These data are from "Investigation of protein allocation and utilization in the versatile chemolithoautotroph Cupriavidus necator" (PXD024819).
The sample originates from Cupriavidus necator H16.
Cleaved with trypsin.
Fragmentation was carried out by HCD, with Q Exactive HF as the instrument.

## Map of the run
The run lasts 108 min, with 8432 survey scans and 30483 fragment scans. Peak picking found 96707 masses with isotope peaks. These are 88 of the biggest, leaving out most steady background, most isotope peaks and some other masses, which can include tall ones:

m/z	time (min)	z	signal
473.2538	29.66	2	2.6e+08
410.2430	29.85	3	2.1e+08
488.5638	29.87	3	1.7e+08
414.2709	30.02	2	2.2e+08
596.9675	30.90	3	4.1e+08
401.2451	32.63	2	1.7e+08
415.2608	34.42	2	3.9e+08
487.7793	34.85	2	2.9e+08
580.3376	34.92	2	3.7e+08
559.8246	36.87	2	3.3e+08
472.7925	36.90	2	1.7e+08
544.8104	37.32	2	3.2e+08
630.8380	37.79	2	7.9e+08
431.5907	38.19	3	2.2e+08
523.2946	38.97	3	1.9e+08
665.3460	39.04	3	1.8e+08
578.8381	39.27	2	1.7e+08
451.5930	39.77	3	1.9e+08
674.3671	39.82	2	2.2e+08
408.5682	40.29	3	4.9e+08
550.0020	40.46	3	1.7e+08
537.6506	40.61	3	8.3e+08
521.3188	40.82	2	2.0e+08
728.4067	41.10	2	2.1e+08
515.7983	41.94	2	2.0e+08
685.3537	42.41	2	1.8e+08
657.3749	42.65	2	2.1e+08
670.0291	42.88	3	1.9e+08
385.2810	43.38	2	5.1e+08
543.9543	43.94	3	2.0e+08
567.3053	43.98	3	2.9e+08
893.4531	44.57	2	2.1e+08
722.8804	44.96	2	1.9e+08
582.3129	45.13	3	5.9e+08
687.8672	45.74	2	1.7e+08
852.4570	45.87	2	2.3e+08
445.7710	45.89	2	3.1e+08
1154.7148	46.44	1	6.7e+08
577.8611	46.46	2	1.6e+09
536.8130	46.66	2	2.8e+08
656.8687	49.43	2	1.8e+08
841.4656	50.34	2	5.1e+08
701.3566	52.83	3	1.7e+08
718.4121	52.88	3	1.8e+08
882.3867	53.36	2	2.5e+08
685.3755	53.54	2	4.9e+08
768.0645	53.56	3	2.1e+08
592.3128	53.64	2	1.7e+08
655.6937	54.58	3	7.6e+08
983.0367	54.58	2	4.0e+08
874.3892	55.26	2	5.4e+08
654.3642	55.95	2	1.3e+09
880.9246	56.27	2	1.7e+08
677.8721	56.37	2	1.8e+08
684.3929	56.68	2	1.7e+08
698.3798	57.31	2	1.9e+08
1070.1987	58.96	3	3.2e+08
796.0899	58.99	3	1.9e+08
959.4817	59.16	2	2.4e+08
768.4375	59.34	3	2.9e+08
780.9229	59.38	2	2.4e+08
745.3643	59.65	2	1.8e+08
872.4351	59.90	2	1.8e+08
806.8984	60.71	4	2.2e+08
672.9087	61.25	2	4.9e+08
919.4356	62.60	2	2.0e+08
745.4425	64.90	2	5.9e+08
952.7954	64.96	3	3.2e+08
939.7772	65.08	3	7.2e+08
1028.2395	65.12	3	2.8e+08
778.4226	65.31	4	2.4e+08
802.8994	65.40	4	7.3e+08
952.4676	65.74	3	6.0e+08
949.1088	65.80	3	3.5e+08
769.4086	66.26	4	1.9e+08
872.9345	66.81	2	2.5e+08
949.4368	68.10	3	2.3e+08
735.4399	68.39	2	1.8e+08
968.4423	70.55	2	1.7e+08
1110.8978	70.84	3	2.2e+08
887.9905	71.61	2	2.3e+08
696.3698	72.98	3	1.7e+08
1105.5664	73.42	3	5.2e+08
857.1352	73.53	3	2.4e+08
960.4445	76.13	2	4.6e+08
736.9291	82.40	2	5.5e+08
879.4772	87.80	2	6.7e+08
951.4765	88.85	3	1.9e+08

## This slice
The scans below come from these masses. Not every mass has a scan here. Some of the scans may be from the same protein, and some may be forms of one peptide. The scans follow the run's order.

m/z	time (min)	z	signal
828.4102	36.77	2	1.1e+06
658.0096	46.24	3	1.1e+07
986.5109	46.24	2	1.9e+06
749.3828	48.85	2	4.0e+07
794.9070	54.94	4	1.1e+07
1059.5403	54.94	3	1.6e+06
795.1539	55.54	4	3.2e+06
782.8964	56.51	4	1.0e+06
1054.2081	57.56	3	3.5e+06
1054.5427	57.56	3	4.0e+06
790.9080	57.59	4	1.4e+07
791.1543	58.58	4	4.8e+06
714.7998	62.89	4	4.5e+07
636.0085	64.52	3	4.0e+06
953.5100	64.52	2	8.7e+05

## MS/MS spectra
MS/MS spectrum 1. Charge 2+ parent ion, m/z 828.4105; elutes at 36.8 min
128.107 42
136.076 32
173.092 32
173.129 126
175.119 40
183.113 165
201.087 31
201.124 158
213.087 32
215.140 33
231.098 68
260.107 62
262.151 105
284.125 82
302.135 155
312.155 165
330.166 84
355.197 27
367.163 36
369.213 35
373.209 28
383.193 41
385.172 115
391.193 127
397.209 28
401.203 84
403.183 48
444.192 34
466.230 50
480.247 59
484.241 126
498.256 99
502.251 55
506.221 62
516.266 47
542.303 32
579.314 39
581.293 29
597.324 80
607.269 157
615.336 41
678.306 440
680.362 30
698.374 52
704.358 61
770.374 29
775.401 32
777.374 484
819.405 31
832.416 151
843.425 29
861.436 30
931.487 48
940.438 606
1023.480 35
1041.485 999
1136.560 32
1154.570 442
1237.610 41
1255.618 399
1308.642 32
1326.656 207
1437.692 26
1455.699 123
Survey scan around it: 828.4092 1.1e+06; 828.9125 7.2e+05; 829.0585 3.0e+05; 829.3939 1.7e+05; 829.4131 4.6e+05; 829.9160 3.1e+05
Identified fragments: 1041.485 y9+ | 940.438 y8+ | 777.374 y7+ | 1154.570 y10+ | 678.306 y6+ | 1255.618 y11+ | 1326.656 y12+ | 183.113 b2-H2O+ | 312.155 b3-H2O+ | 201.124 b2+ | 607.269 y5+ | 302.135 internal-TEA | 391.193 y3+ | 484.241 b5-H2O+ | 173.129 a2+ | 1455.699 y13+ | 262.151 y2+ | 330.166 b3+ | 401.203 b4+ | 284.125 internal-TEA-H2O | 597.324 b6-H2O+ | 231.098 internal-TE | 506.221 y4+ | 502.251 b5+ | 698.374 b7-H2O+ | 403.183 internal-TEAT | 615.336 b6+ | 1237.610 y11-H2O+ | 383.193 b4-H2O+ | 175.119 y1+ | 1023.480 y9-H2O+ | 215.140 internal-TL | 1136.560 y10-H2O+ | 173.092 internal-AT | 1308.642 y12-H2O+ | 213.087 internal-TE-H2O | 136.076 immonium Y | 201.087 internal-EA | 819.405 prec-H2O++ | 861.436 b8-H2O+ | 373.209 a4+ | 1437.692 y13-H2O+
Best candidate: VTEATLTYVATDESR
Assignment confidence: 0.99
Other contenders: none

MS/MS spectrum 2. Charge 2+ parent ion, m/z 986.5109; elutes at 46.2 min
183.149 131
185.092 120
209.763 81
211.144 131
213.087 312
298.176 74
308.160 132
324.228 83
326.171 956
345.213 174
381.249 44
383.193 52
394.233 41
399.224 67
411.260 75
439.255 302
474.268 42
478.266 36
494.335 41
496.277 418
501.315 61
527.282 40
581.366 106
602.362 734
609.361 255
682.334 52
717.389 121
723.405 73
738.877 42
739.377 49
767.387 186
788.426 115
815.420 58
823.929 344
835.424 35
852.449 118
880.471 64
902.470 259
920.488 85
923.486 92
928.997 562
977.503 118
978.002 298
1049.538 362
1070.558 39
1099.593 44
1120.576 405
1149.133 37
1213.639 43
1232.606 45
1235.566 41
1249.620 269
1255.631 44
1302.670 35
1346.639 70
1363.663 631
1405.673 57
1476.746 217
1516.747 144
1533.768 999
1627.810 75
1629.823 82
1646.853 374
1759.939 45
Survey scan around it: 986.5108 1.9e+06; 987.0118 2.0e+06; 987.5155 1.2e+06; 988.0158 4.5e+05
Identified fragments: 1533.768 y14+ | 326.171 b3+ | 602.362 y5+ | 1363.663 y12+ | 928.997 y17++ | 496.277 b5+ | 1120.576 y10+ | 1646.853 y15+ | 1049.538 y9+ | 823.929 y15++ | 213.087 b2+ | 439.255 b4+ | 978.002 prec-NH3++ | 1249.620 y11+ | 902.470 y8+ | 609.361 b6+ | 1476.746 y13+ | 767.387 y14++ | 345.213 y3+ | 1516.747 y14-NH3+ | 308.160 b3-H2O+ | 211.144 internal-PI | 183.149 internal-PI-CO | 717.389 y6+ | 185.092 a2+ | 977.503 prec-H2O++ | 852.449 b8+ | 788.426 y7+ | 581.366 a6+ | 923.486 b9+ | 920.488 y17-NH3++ | 324.228 internal-PIL | 1629.823 y15-NH3+ | 411.260 a4+ | 1627.810 b15+ | 298.176 a3+ | 723.405 b7+ | 1346.639 y12-NH3+ | 880.471 y16++ | 501.315 y4+ | 815.420 y15-NH3++ | 682.334 y12++ | 739.377 y13++ isotope | 1759.939 y16+ | 381.249 internal-PILG | 1255.631 b12+ | 738.877 y13++ | 494.335 internal-PILGL | 1070.558 b10+ | 478.266 b5-H2O+ | 835.424 b8-NH3+
Best candidate: DPILGLNEAFNADTRPTK
Assignment confidence: 0.99
Other contenders: none

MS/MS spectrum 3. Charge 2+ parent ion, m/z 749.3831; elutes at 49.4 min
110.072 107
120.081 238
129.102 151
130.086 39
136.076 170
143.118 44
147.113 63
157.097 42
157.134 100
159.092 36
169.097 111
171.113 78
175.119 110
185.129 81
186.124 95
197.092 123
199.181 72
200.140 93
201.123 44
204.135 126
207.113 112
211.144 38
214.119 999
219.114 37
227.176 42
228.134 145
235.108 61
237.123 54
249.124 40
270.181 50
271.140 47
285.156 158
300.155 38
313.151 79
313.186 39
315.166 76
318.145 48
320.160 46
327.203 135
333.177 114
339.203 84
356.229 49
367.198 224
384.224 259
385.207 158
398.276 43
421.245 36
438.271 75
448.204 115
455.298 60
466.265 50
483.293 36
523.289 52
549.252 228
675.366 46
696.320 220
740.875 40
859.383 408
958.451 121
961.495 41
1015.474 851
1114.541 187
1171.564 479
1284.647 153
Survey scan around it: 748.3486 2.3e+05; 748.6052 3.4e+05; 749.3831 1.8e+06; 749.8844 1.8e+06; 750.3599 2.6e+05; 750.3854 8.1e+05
Identified fragments: 214.119 b2+ | 1015.474 y9+ | 1171.564 y11+ | 859.383 y7+ | 384.224 b4+ | 120.081 immonium F | 549.252 y5+ | 367.198 b4-NH3+ | 696.320 y6+ | 1114.541 y10+ | 136.076 immonium Y | 285.156 internal-NLG | 1284.647 y12+ | 129.102 y1-H2O+ | 228.134 internal-NL | 327.203 b3+ | 204.135 y2+ | 197.092 b2-NH3+ | 958.451 y8+ | 448.204 y4+ | 333.177 y3+ | 186.124 a2+ | 200.140 internal-NL-CO | 171.113 internal-LG | 315.166 y3-H2O+ | 147.113 y1+ | 455.298 a5+ | 523.289 b6-NH3+ | 270.181 internal-LGV | 466.265 b5-NH3+ | 356.229 a4+ | 320.160 internal-GVY | 143.118 internal-LG-CO | 157.097 internal-GV | 249.124 internal-FT | 740.875 prec-NH3++ | 130.086 y1-NH3+ | 313.186 internal-GVGV | 483.293 b5+
Best candidate: VNLGVGVYFTDEGK
Assignment confidence: 0.99
Other contenders: none

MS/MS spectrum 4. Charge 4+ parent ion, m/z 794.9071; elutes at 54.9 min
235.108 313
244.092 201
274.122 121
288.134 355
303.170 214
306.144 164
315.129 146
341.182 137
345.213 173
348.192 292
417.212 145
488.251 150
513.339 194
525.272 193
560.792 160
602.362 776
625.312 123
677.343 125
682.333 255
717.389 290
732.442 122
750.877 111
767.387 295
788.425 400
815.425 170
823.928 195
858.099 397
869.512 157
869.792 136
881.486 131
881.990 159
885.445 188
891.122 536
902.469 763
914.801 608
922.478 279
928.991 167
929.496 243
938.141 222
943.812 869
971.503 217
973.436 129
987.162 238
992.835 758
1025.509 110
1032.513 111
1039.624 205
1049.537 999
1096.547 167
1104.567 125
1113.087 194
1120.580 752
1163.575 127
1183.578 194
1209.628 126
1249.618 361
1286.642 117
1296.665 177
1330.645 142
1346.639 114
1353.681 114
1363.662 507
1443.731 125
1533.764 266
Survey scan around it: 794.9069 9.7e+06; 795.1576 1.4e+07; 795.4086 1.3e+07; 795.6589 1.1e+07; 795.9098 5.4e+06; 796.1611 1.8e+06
Compared with scan 2, this peptide measures about 1204.59 Da heavier. Shared peaks include scan 2's y10+, y11+, y12+, y12++, y14+, y14++, y15++ and y17++.
Identified fragments: 1049.537 y9+ | 943.812 y26+++ | 602.362 y5+ | 902.469 y8+ | 992.835 y27+++ | 1120.580 y10+ | 914.801 y25+++ | 891.122 y24+++ | 1363.662 y12+ | 788.425 y7+ | 858.099 y23+++ | 1249.618 y11+ | 288.134 internal-FSA-H2O | 235.108 internal-FS | 767.387 y14++ | 348.192 b3+ | 717.389 y6+ | 1533.764 y14+ | 682.333 y12++ | 929.496 y17++ isotope | 244.092 internal-NE | 823.928 y15++ | 1113.087 y20++ | 525.272 y9++ | 885.445 y8-NH3+ | 345.213 y3+ | 928.991 y17++ | 306.144 internal-FSA | 560.792 y10++ | 488.251 b5-H2O+ | 315.129 internal-NEA | 417.212 y11+++ | 1104.567 y20-NH3++ | 625.312 y11++ | 1286.642 y23++ | 1353.681 b13-CH4SO+ | 1346.639 y12-NH3+ | 1032.513 y9-NH3+
Best candidate: SLFSAVEM[+15.9949]APRDPILGLNEAFNADTRPTK
Assignment confidence: 0.99
Other contenders: none

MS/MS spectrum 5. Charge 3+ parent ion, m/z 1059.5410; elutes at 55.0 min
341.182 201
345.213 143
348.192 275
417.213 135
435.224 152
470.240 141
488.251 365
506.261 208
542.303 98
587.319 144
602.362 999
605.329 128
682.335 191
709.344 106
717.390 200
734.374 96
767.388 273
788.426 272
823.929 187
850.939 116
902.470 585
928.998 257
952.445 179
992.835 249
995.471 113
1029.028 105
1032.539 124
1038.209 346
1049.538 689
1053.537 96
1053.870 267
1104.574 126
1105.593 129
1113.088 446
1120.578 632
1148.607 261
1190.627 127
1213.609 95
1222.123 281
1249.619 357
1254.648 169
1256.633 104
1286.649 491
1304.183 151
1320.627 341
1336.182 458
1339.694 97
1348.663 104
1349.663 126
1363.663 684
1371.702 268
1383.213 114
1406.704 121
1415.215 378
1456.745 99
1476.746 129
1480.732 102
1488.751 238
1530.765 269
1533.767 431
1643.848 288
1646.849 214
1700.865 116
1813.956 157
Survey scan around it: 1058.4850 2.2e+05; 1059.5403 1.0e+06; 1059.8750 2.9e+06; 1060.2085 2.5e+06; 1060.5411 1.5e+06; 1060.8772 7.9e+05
Same neutral mass as scan 4, at another charge and at about the same time. The peaks in common include that scan's y12++, y14+, y14++, y15++, y17++, y20++, y23++ and y27+++.
Identified fragments: 602.362 y5+ | 1049.538 y9+ | 1363.663 y12+ | 1120.578 y10+ | 902.470 y8+ | 1286.649 y23++ | 1336.182 y24++ | 1113.088 y20++ | 1533.767 y14+ | 1415.215 y26++ | 488.251 b5-H2O+ | 1249.619 y11+ | 1038.209 prec-CH4SO+++ | 1320.627 b12+ | 1643.848 b15+ | 1222.123 y22++ | 348.192 b3+ | 767.388 y14++ | 788.426 y7+ | 1530.765 b14+ | 1371.702 y25++ | 1053.870 prec-NH3+++ | 1148.607 y21++ | 928.998 y17++ | 992.835 y27+++ | 1488.751 y27++ | 1646.849 y15+ | 506.261 b5+ | 717.390 y6+ | 682.335 y12++ | 823.929 y15++ | 952.445 b9+ | 1254.648 y23-CH4SO++ | 1813.956 b17+ | 435.224 b4+ | 1304.183 y24-CH4SO++ | 587.319 b6-H2O+ | 345.213 y3+ | 470.240 internal-DTRP | 417.213 b4-H2O+ | 1476.746 y13+ | 605.329 b6+ | 1104.574 y20-NH3++ | 1406.704 y26-NH3++ | 1700.865 b16+ | 850.939 b16++ | 1383.213 y26-CH4SO++ | 709.344 b13++ | 1029.028 b19++ | 1256.633 b12-CH4SO+ | 1456.745 y27-CH4SO++ | 1339.694 y25-CH4SO++ | 734.374 b7+ | 1053.537 prec-H2O+++ | 1213.609 y22-NH3++
Best candidate: SLFSAVEM[+15.9949]APRDPILGLNEAFNADTRPTK
Assignment confidence: 0.99
Other contenders: none

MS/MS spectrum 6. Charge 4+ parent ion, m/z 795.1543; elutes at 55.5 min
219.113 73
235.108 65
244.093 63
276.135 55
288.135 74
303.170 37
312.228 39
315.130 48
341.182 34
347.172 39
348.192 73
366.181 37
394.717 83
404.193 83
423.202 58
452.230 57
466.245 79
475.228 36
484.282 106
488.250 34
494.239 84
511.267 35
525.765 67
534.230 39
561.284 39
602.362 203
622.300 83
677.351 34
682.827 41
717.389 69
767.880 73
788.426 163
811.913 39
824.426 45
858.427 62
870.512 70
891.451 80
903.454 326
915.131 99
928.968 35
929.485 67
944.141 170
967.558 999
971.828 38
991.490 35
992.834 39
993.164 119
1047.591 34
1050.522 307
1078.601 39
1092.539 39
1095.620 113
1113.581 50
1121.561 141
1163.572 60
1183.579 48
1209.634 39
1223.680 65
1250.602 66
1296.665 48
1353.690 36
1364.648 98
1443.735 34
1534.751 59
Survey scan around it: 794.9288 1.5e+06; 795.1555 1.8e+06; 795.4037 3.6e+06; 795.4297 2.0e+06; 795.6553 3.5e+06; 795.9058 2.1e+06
Relative to scan 5, this peptide measures about 0.99 Da heavier. The peaks in common include scan 5's b3+, y5+, y6+ and y7+. Shifted by that mass: scan 5's y8+ to 903.454, y9+ to 1050.522, y10+ to 1121.561, y11+ to 1250.602, y12+ to 1364.648.
Identified fragments: 903.454 y8+ | 1050.522 y9+ | 602.362 y5+ | 944.141 y26+++ | 788.426 y7+ | 1121.561 y10+ | 993.164 y27+++ | 915.131 y25+++ | 1364.648 y12+ | 394.717 y7++ | 891.451 y24+++ | 466.245 internal-PRDP | 219.113 internal-AF | 348.192 b3+ | 767.880 y14++ | 717.389 y6+ | 929.485 y17++ | 525.765 y9++ | 1250.602 y11+ | 235.108 internal-FS | 244.093 internal-NE | 858.427 y23+++ | 1534.751 y14+ | 452.230 y8++ | 1113.581 y20++ | 315.130 internal-NEA | 824.426 y15++ | 682.827 y12++ | 561.284 y10++ | 1353.690 b13-CH4SO+ | 488.250 b5-H2O+
Best candidate: SLFSAVEM[+15.9949]APRDPILGLNEAFN[+0.9840]ADTRPTK
Assignment confidence: 0.99
Other contenders: none

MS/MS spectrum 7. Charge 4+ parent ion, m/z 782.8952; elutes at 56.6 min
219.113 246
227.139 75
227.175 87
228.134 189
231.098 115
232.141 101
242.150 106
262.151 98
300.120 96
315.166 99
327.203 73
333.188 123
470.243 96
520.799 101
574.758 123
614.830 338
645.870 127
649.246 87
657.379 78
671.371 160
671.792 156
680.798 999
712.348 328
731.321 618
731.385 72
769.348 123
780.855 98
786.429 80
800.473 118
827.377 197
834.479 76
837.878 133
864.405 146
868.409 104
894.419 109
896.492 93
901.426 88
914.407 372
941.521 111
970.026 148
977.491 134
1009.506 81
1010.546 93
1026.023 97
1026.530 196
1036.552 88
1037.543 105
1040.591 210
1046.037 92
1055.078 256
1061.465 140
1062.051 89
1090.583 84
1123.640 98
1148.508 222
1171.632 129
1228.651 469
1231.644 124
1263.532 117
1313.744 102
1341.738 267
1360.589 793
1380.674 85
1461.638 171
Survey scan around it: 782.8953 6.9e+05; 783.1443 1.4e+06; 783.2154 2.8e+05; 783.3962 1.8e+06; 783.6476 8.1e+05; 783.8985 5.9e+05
Identified fragments: 680.798 y13++ | 1360.589 y13+ | 731.321 y14++ | 1228.651 b11+ | 914.407 y9+ | 614.830 b11++ | 712.348 y7+ | 1341.738 b12+ | 219.113 b2+ | 1148.508 y11+ | 1040.591 b9+ | 827.377 y8+ | 228.134 internal-LN | 1461.638 y14+ | 671.371 b12++ | 671.792 y13-H2O++ | 837.878 y16++ | 1171.632 b10+ | 333.188 y3+ | 574.758 y11++ | 1263.532 y12+ | 941.521 b8+ | 894.419 y17++ | 1313.744 a12+ | 520.799 b9++ | 315.166 internal-NVT | 780.855 y15++ | 262.151 y2+ | 470.243 y4+ | 300.120 internal-PDS | 227.175 internal-IL | 649.246 internal-PDSFSD | 327.203 internal-LNV | 731.385 b6+
Best candidate: FALDQRPLVMGILNVTPDSFSDGGQHASR
Assignment confidence: 0.99
Other contenders: none

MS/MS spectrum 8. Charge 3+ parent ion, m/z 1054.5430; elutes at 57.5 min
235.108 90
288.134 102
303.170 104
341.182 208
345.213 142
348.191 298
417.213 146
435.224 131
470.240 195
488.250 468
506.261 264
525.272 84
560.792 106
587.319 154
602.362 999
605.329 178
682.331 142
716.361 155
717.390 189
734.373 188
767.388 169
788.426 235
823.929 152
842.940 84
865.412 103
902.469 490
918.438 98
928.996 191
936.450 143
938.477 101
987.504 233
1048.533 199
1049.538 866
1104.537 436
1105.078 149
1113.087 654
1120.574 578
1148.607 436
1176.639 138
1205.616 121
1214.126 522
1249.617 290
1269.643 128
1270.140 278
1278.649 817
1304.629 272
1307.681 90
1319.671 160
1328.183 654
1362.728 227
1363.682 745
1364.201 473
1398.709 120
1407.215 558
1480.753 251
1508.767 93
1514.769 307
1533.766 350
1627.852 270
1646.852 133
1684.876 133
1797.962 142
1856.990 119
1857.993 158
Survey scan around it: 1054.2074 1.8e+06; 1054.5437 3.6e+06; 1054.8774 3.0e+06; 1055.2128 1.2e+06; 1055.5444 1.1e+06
Identified fragments: 602.362 y5+ | 1049.538 y9+ | 1278.649 y23++ | 1113.087 y20++ | 1328.183 y24++ | 1120.574 y10+ | 1407.215 y26++ | 1214.126 y22++ | 902.469 y8+ | 488.250 b5-H2O+ | 1148.607 y21++ | 1533.766 y14+ | 1514.769 b14+ | 348.191 b3+ | 1249.617 y11+ | 1270.140 y23-NH3++ | 1304.629 b12+ | 1627.852 b15+ | 506.261 b5+ | 1480.753 y27++ | 788.426 y7+ | 987.504 y27+++ | 1048.533 prec-NH3+++ | 928.996 y17++ | 717.390 y6+ | 734.373 b7+ | 605.329 b6+ | 767.388 y14++ | 1319.671 y24-NH3++ | 1857.993 y17+ isotope | 716.361 b7-H2O+ | 587.319 b6-H2O+ | 823.929 y15++ | 417.213 b4-H2O+ | 936.450 b9+ | 682.331 y12++ | 345.213 y3+ | 1797.962 b17+ | 1646.852 y15+ | 1684.876 b16+ | 435.224 b4+ | 1269.643 y23-H2O++ | 1205.616 y22-NH3++ | 1398.709 y26-NH3++ | 1856.990 y17+ | 560.792 y10++ | 865.412 b8+ | 938.477 y26+++ | 918.438 b9-H2O+ | 235.108 internal-FS | 842.940 b16++ | 525.272 y9++
Best candidate: SLFSAVEMAPRDPILGLNEAFNADTRPTK selected as M+1
Assignment confidence: 0.99
Other contenders: none

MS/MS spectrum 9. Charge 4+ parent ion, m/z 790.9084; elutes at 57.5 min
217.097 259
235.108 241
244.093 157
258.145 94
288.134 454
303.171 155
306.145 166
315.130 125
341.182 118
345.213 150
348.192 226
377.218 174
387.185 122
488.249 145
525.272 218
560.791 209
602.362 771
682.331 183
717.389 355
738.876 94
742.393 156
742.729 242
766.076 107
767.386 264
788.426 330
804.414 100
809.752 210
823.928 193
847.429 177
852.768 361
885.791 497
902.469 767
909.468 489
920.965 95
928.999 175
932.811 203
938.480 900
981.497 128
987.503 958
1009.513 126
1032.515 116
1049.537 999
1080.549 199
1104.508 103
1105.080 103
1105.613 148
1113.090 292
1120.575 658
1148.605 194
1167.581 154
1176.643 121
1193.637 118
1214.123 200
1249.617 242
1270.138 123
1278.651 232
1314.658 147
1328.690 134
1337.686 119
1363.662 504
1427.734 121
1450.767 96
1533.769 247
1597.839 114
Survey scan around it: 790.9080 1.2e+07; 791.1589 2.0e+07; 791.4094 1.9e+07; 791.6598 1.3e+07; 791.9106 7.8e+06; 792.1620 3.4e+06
Compared with scan 4, this peptide measures about 15.99 Da lighter. Recurring here: that scan's y11+, y12+, y12++, y14+, y14++, y15++, y17++ and y20++. Shifted by that mass, divided by the ion's charge: scan 4's y23++ to 1278.651, y23+++ to 852.768, y24+++ to 885.791, y25+++ to 909.468, y26+++ to 938.480.
Identified fragments: 1049.537 y9+ | 987.503 y27+++ | 938.480 y26+++ | 602.362 y5+ | 902.469 y8+ | 1120.575 y10+ | 1363.662 y12+ | 885.791 y24+++ | 909.468 y25+++ | 288.134 internal-FSA-H2O | 852.768 y23+++ | 717.389 y6+ | 788.426 y7+ | 1113.090 y20++ | 767.386 y14++ | 217.097 internal-FS-H2O | 1533.769 y14+ | 1249.617 y11+ | 742.729 y20+++ isotope | 235.108 internal-FS | 1278.651 y23++ | 348.192 b3+ | 525.272 y9++ | 809.752 y22+++ | 560.791 y10++ | 1214.123 y22++ | 1148.605 y21++ | 823.928 y15++ | 682.331 y12++ | 928.999 y17++ | 306.145 internal-FSA | 244.093 internal-NE | 742.393 y20+++ | 345.213 y3+ | 488.249 b5-H2O+ | 315.130 internal-NEA | 1270.138 y23-NH3++ | 387.185 internal-SAVE | 1032.515 y9-NH3+ | 766.076 y21+++ | 258.145 internal-SAV | 738.876 y13++
Best candidate: SLFSAVEMAPRDPILGLNEAFNADTRPTK
Assignment confidence: 0.99
Other contenders: none

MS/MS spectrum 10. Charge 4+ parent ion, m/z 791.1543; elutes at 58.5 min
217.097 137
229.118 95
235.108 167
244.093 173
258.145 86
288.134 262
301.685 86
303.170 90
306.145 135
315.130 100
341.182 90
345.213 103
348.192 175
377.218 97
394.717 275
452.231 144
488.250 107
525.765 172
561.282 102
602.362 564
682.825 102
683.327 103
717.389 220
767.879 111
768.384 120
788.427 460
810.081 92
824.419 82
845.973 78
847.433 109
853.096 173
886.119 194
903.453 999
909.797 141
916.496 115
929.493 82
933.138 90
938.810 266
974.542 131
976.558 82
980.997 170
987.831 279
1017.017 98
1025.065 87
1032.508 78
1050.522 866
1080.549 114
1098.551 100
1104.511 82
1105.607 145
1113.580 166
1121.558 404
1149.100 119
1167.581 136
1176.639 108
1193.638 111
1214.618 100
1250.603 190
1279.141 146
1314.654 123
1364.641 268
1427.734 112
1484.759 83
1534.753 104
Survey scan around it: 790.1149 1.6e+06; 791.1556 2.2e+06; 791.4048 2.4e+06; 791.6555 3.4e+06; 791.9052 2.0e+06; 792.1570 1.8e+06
Relative to scan 9, the neutral mass is about 0.98 Da heavier. Shared peaks include that scan's b3+, y3+, y5+, y6+ and y7+. Shifted by that mass, divided by the ion's charge: scan 9's y8+ to 903.453, y9+ to 1050.522, y9++ to 525.765, y10+ to 1121.558, y10++ to 561.282.
Identified fragments: 903.453 y8+ | 1050.522 y9+ | 602.362 y5+ | 788.427 y7+ | 1121.558 y10+ | 987.831 y27+++ | 394.717 y7++ | 1364.641 y12+ | 938.810 y26+++ | 288.134 internal-FSA-H2O | 717.389 y6+ | 886.119 y24+++ | 1250.603 y11+ | 348.192 b3+ | 853.096 y23+++ | 244.093 internal-NE | 525.765 y9++ | 235.108 internal-FS | 1113.580 y20++ | 1279.141 y23++ | 452.231 y8++ | 909.797 y25+++ | 217.097 internal-FS-H2O | 306.145 internal-FSA | 768.384 y14++ isotope | 1149.100 y21++ | 767.879 y14++ | 488.250 b5-H2O+ | 1534.753 y14+ | 683.327 y12++ isotope | 345.213 y3+ | 682.825 y12++ | 561.282 y10++ | 315.130 internal-NEA | 1214.618 y22++ | 229.118 internal-VE | 810.081 y22+++ | 258.145 internal-SAV | 301.685 y5++ | 824.419 y15++ | 929.493 y17++ | 1032.508 y9-H2O+
Best candidate: SLFSAVEMAPRDPILGLNEAFN[+0.9840]ADTRPTK
Assignment confidence: 0.99
Other contenders: none

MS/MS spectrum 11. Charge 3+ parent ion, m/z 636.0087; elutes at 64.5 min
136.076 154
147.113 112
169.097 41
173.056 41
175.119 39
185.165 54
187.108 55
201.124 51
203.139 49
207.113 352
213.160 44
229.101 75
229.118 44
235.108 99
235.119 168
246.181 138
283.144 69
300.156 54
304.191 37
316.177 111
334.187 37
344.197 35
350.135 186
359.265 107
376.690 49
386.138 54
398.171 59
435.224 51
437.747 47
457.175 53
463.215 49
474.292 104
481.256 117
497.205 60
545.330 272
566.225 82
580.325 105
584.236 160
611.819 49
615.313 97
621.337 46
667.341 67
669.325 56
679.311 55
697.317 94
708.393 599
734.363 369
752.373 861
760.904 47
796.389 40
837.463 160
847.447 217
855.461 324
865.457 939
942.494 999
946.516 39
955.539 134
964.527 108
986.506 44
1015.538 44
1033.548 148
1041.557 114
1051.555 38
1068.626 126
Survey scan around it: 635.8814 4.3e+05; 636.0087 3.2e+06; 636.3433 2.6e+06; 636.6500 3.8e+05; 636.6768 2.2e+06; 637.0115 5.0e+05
Identified fragments: 942.494 y8+ | 865.457 b8+ | 752.373 b7+ | 708.393 y6+ | 734.363 b7-H2O+ | 207.113 internal-SF-CO | 855.461 y7+ | 545.330 y5+ | 847.447 b8-H2O+ | 350.135 internal-YAD | 235.119 b2+ | 837.463 a8+ | 136.076 immonium Y | 1033.548 b10-H2O+ | 246.181 y2+ | 481.256 b4+ | 1041.557 y9+ | 147.113 y1+ | 316.177 b3-H2O+ | 964.527 b9+ | 359.265 y3+ | 580.325 b5+ | 474.292 y4+ | 235.108 internal-SF | 615.313 internal-PVFVGD | 497.205 internal-FYAD | 398.171 internal-SFY | 187.108 internal-VS | 185.165 internal-LV-CO | 300.156 internal-ADI | 201.124 internal-DL-CO | 463.215 internal-YADI | 376.690 b7++ | 213.160 internal-LV | 229.118 internal-DL | 173.056 internal-GD | 169.097 internal-VS-H2O | 946.516 b9-H2O+ | 1051.555 b10+ | 334.187 b3+ | 344.197 internal-PVF
Best candidate: HPVFVGDLVSFYADIVK
Assignment confidence: 0.99
Other contenders: none

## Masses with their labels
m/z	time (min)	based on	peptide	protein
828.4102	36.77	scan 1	VTEATLTYVATDESR	Acyl-CoA thioesterase (A0AAE6DES9)
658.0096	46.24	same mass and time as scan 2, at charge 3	DPILGLNEAFNADTRPTK	tyrB1
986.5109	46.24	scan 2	DPILGLNEAFNADTRPTK	tyrB1
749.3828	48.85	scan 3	VNLGVGVYFTDEGK	tyrB1
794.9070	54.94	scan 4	SLFSAVEM[+15.9949]APRDPILGLNEAFNADTRPTK	tyrB1
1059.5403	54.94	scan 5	SLFSAVEM[+15.9949]APRDPILGLNEAFNADTRPTK	tyrB1
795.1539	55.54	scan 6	SLFSAVEM[+15.9949]APRDPILGLNEAFN[+0.9840]ADTRPTK	tyrB1
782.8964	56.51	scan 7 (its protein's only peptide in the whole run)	FALDQRPLVMGILNVTPDSFSDGGQHASR	folP (rests on one peptide)
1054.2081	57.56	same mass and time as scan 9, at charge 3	SLFSAVEMAPRDPILGLNEAFNADTRPTK	tyrB1
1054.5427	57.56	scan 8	SLFSAVEMAPRDPILGLNEAFNADTRPTK selected as M+1	tyrB1
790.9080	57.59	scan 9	SLFSAVEMAPRDPILGLNEAFNADTRPTK	tyrB1
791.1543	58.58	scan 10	SLFSAVEMAPRDPILGLNEAFN[+0.9840]ADTRPTK	tyrB1
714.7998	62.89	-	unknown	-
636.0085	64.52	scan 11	HPVFVGDLVSFYADIVK	Acyl-CoA thioesterase (A0AAE6DES9)
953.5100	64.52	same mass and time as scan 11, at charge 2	HPVFVGDLVSFYADIVK	Acyl-CoA thioesterase (A0AAE6DES9)

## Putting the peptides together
- Scans 1 and 11: 2 peptides of Acyl-CoA thioesterase (E6A55_02350, A0AAE6DES9). These scans cover residues 70-86 and 112-126 of its 134 residues.
- Scans 2, 3, 4, 5, 6, 8, 9 and 10: 3 peptides of Aminotransferase (tyrB1, Q0KCH9). These scans cover residues 2-44 of its 398 residues.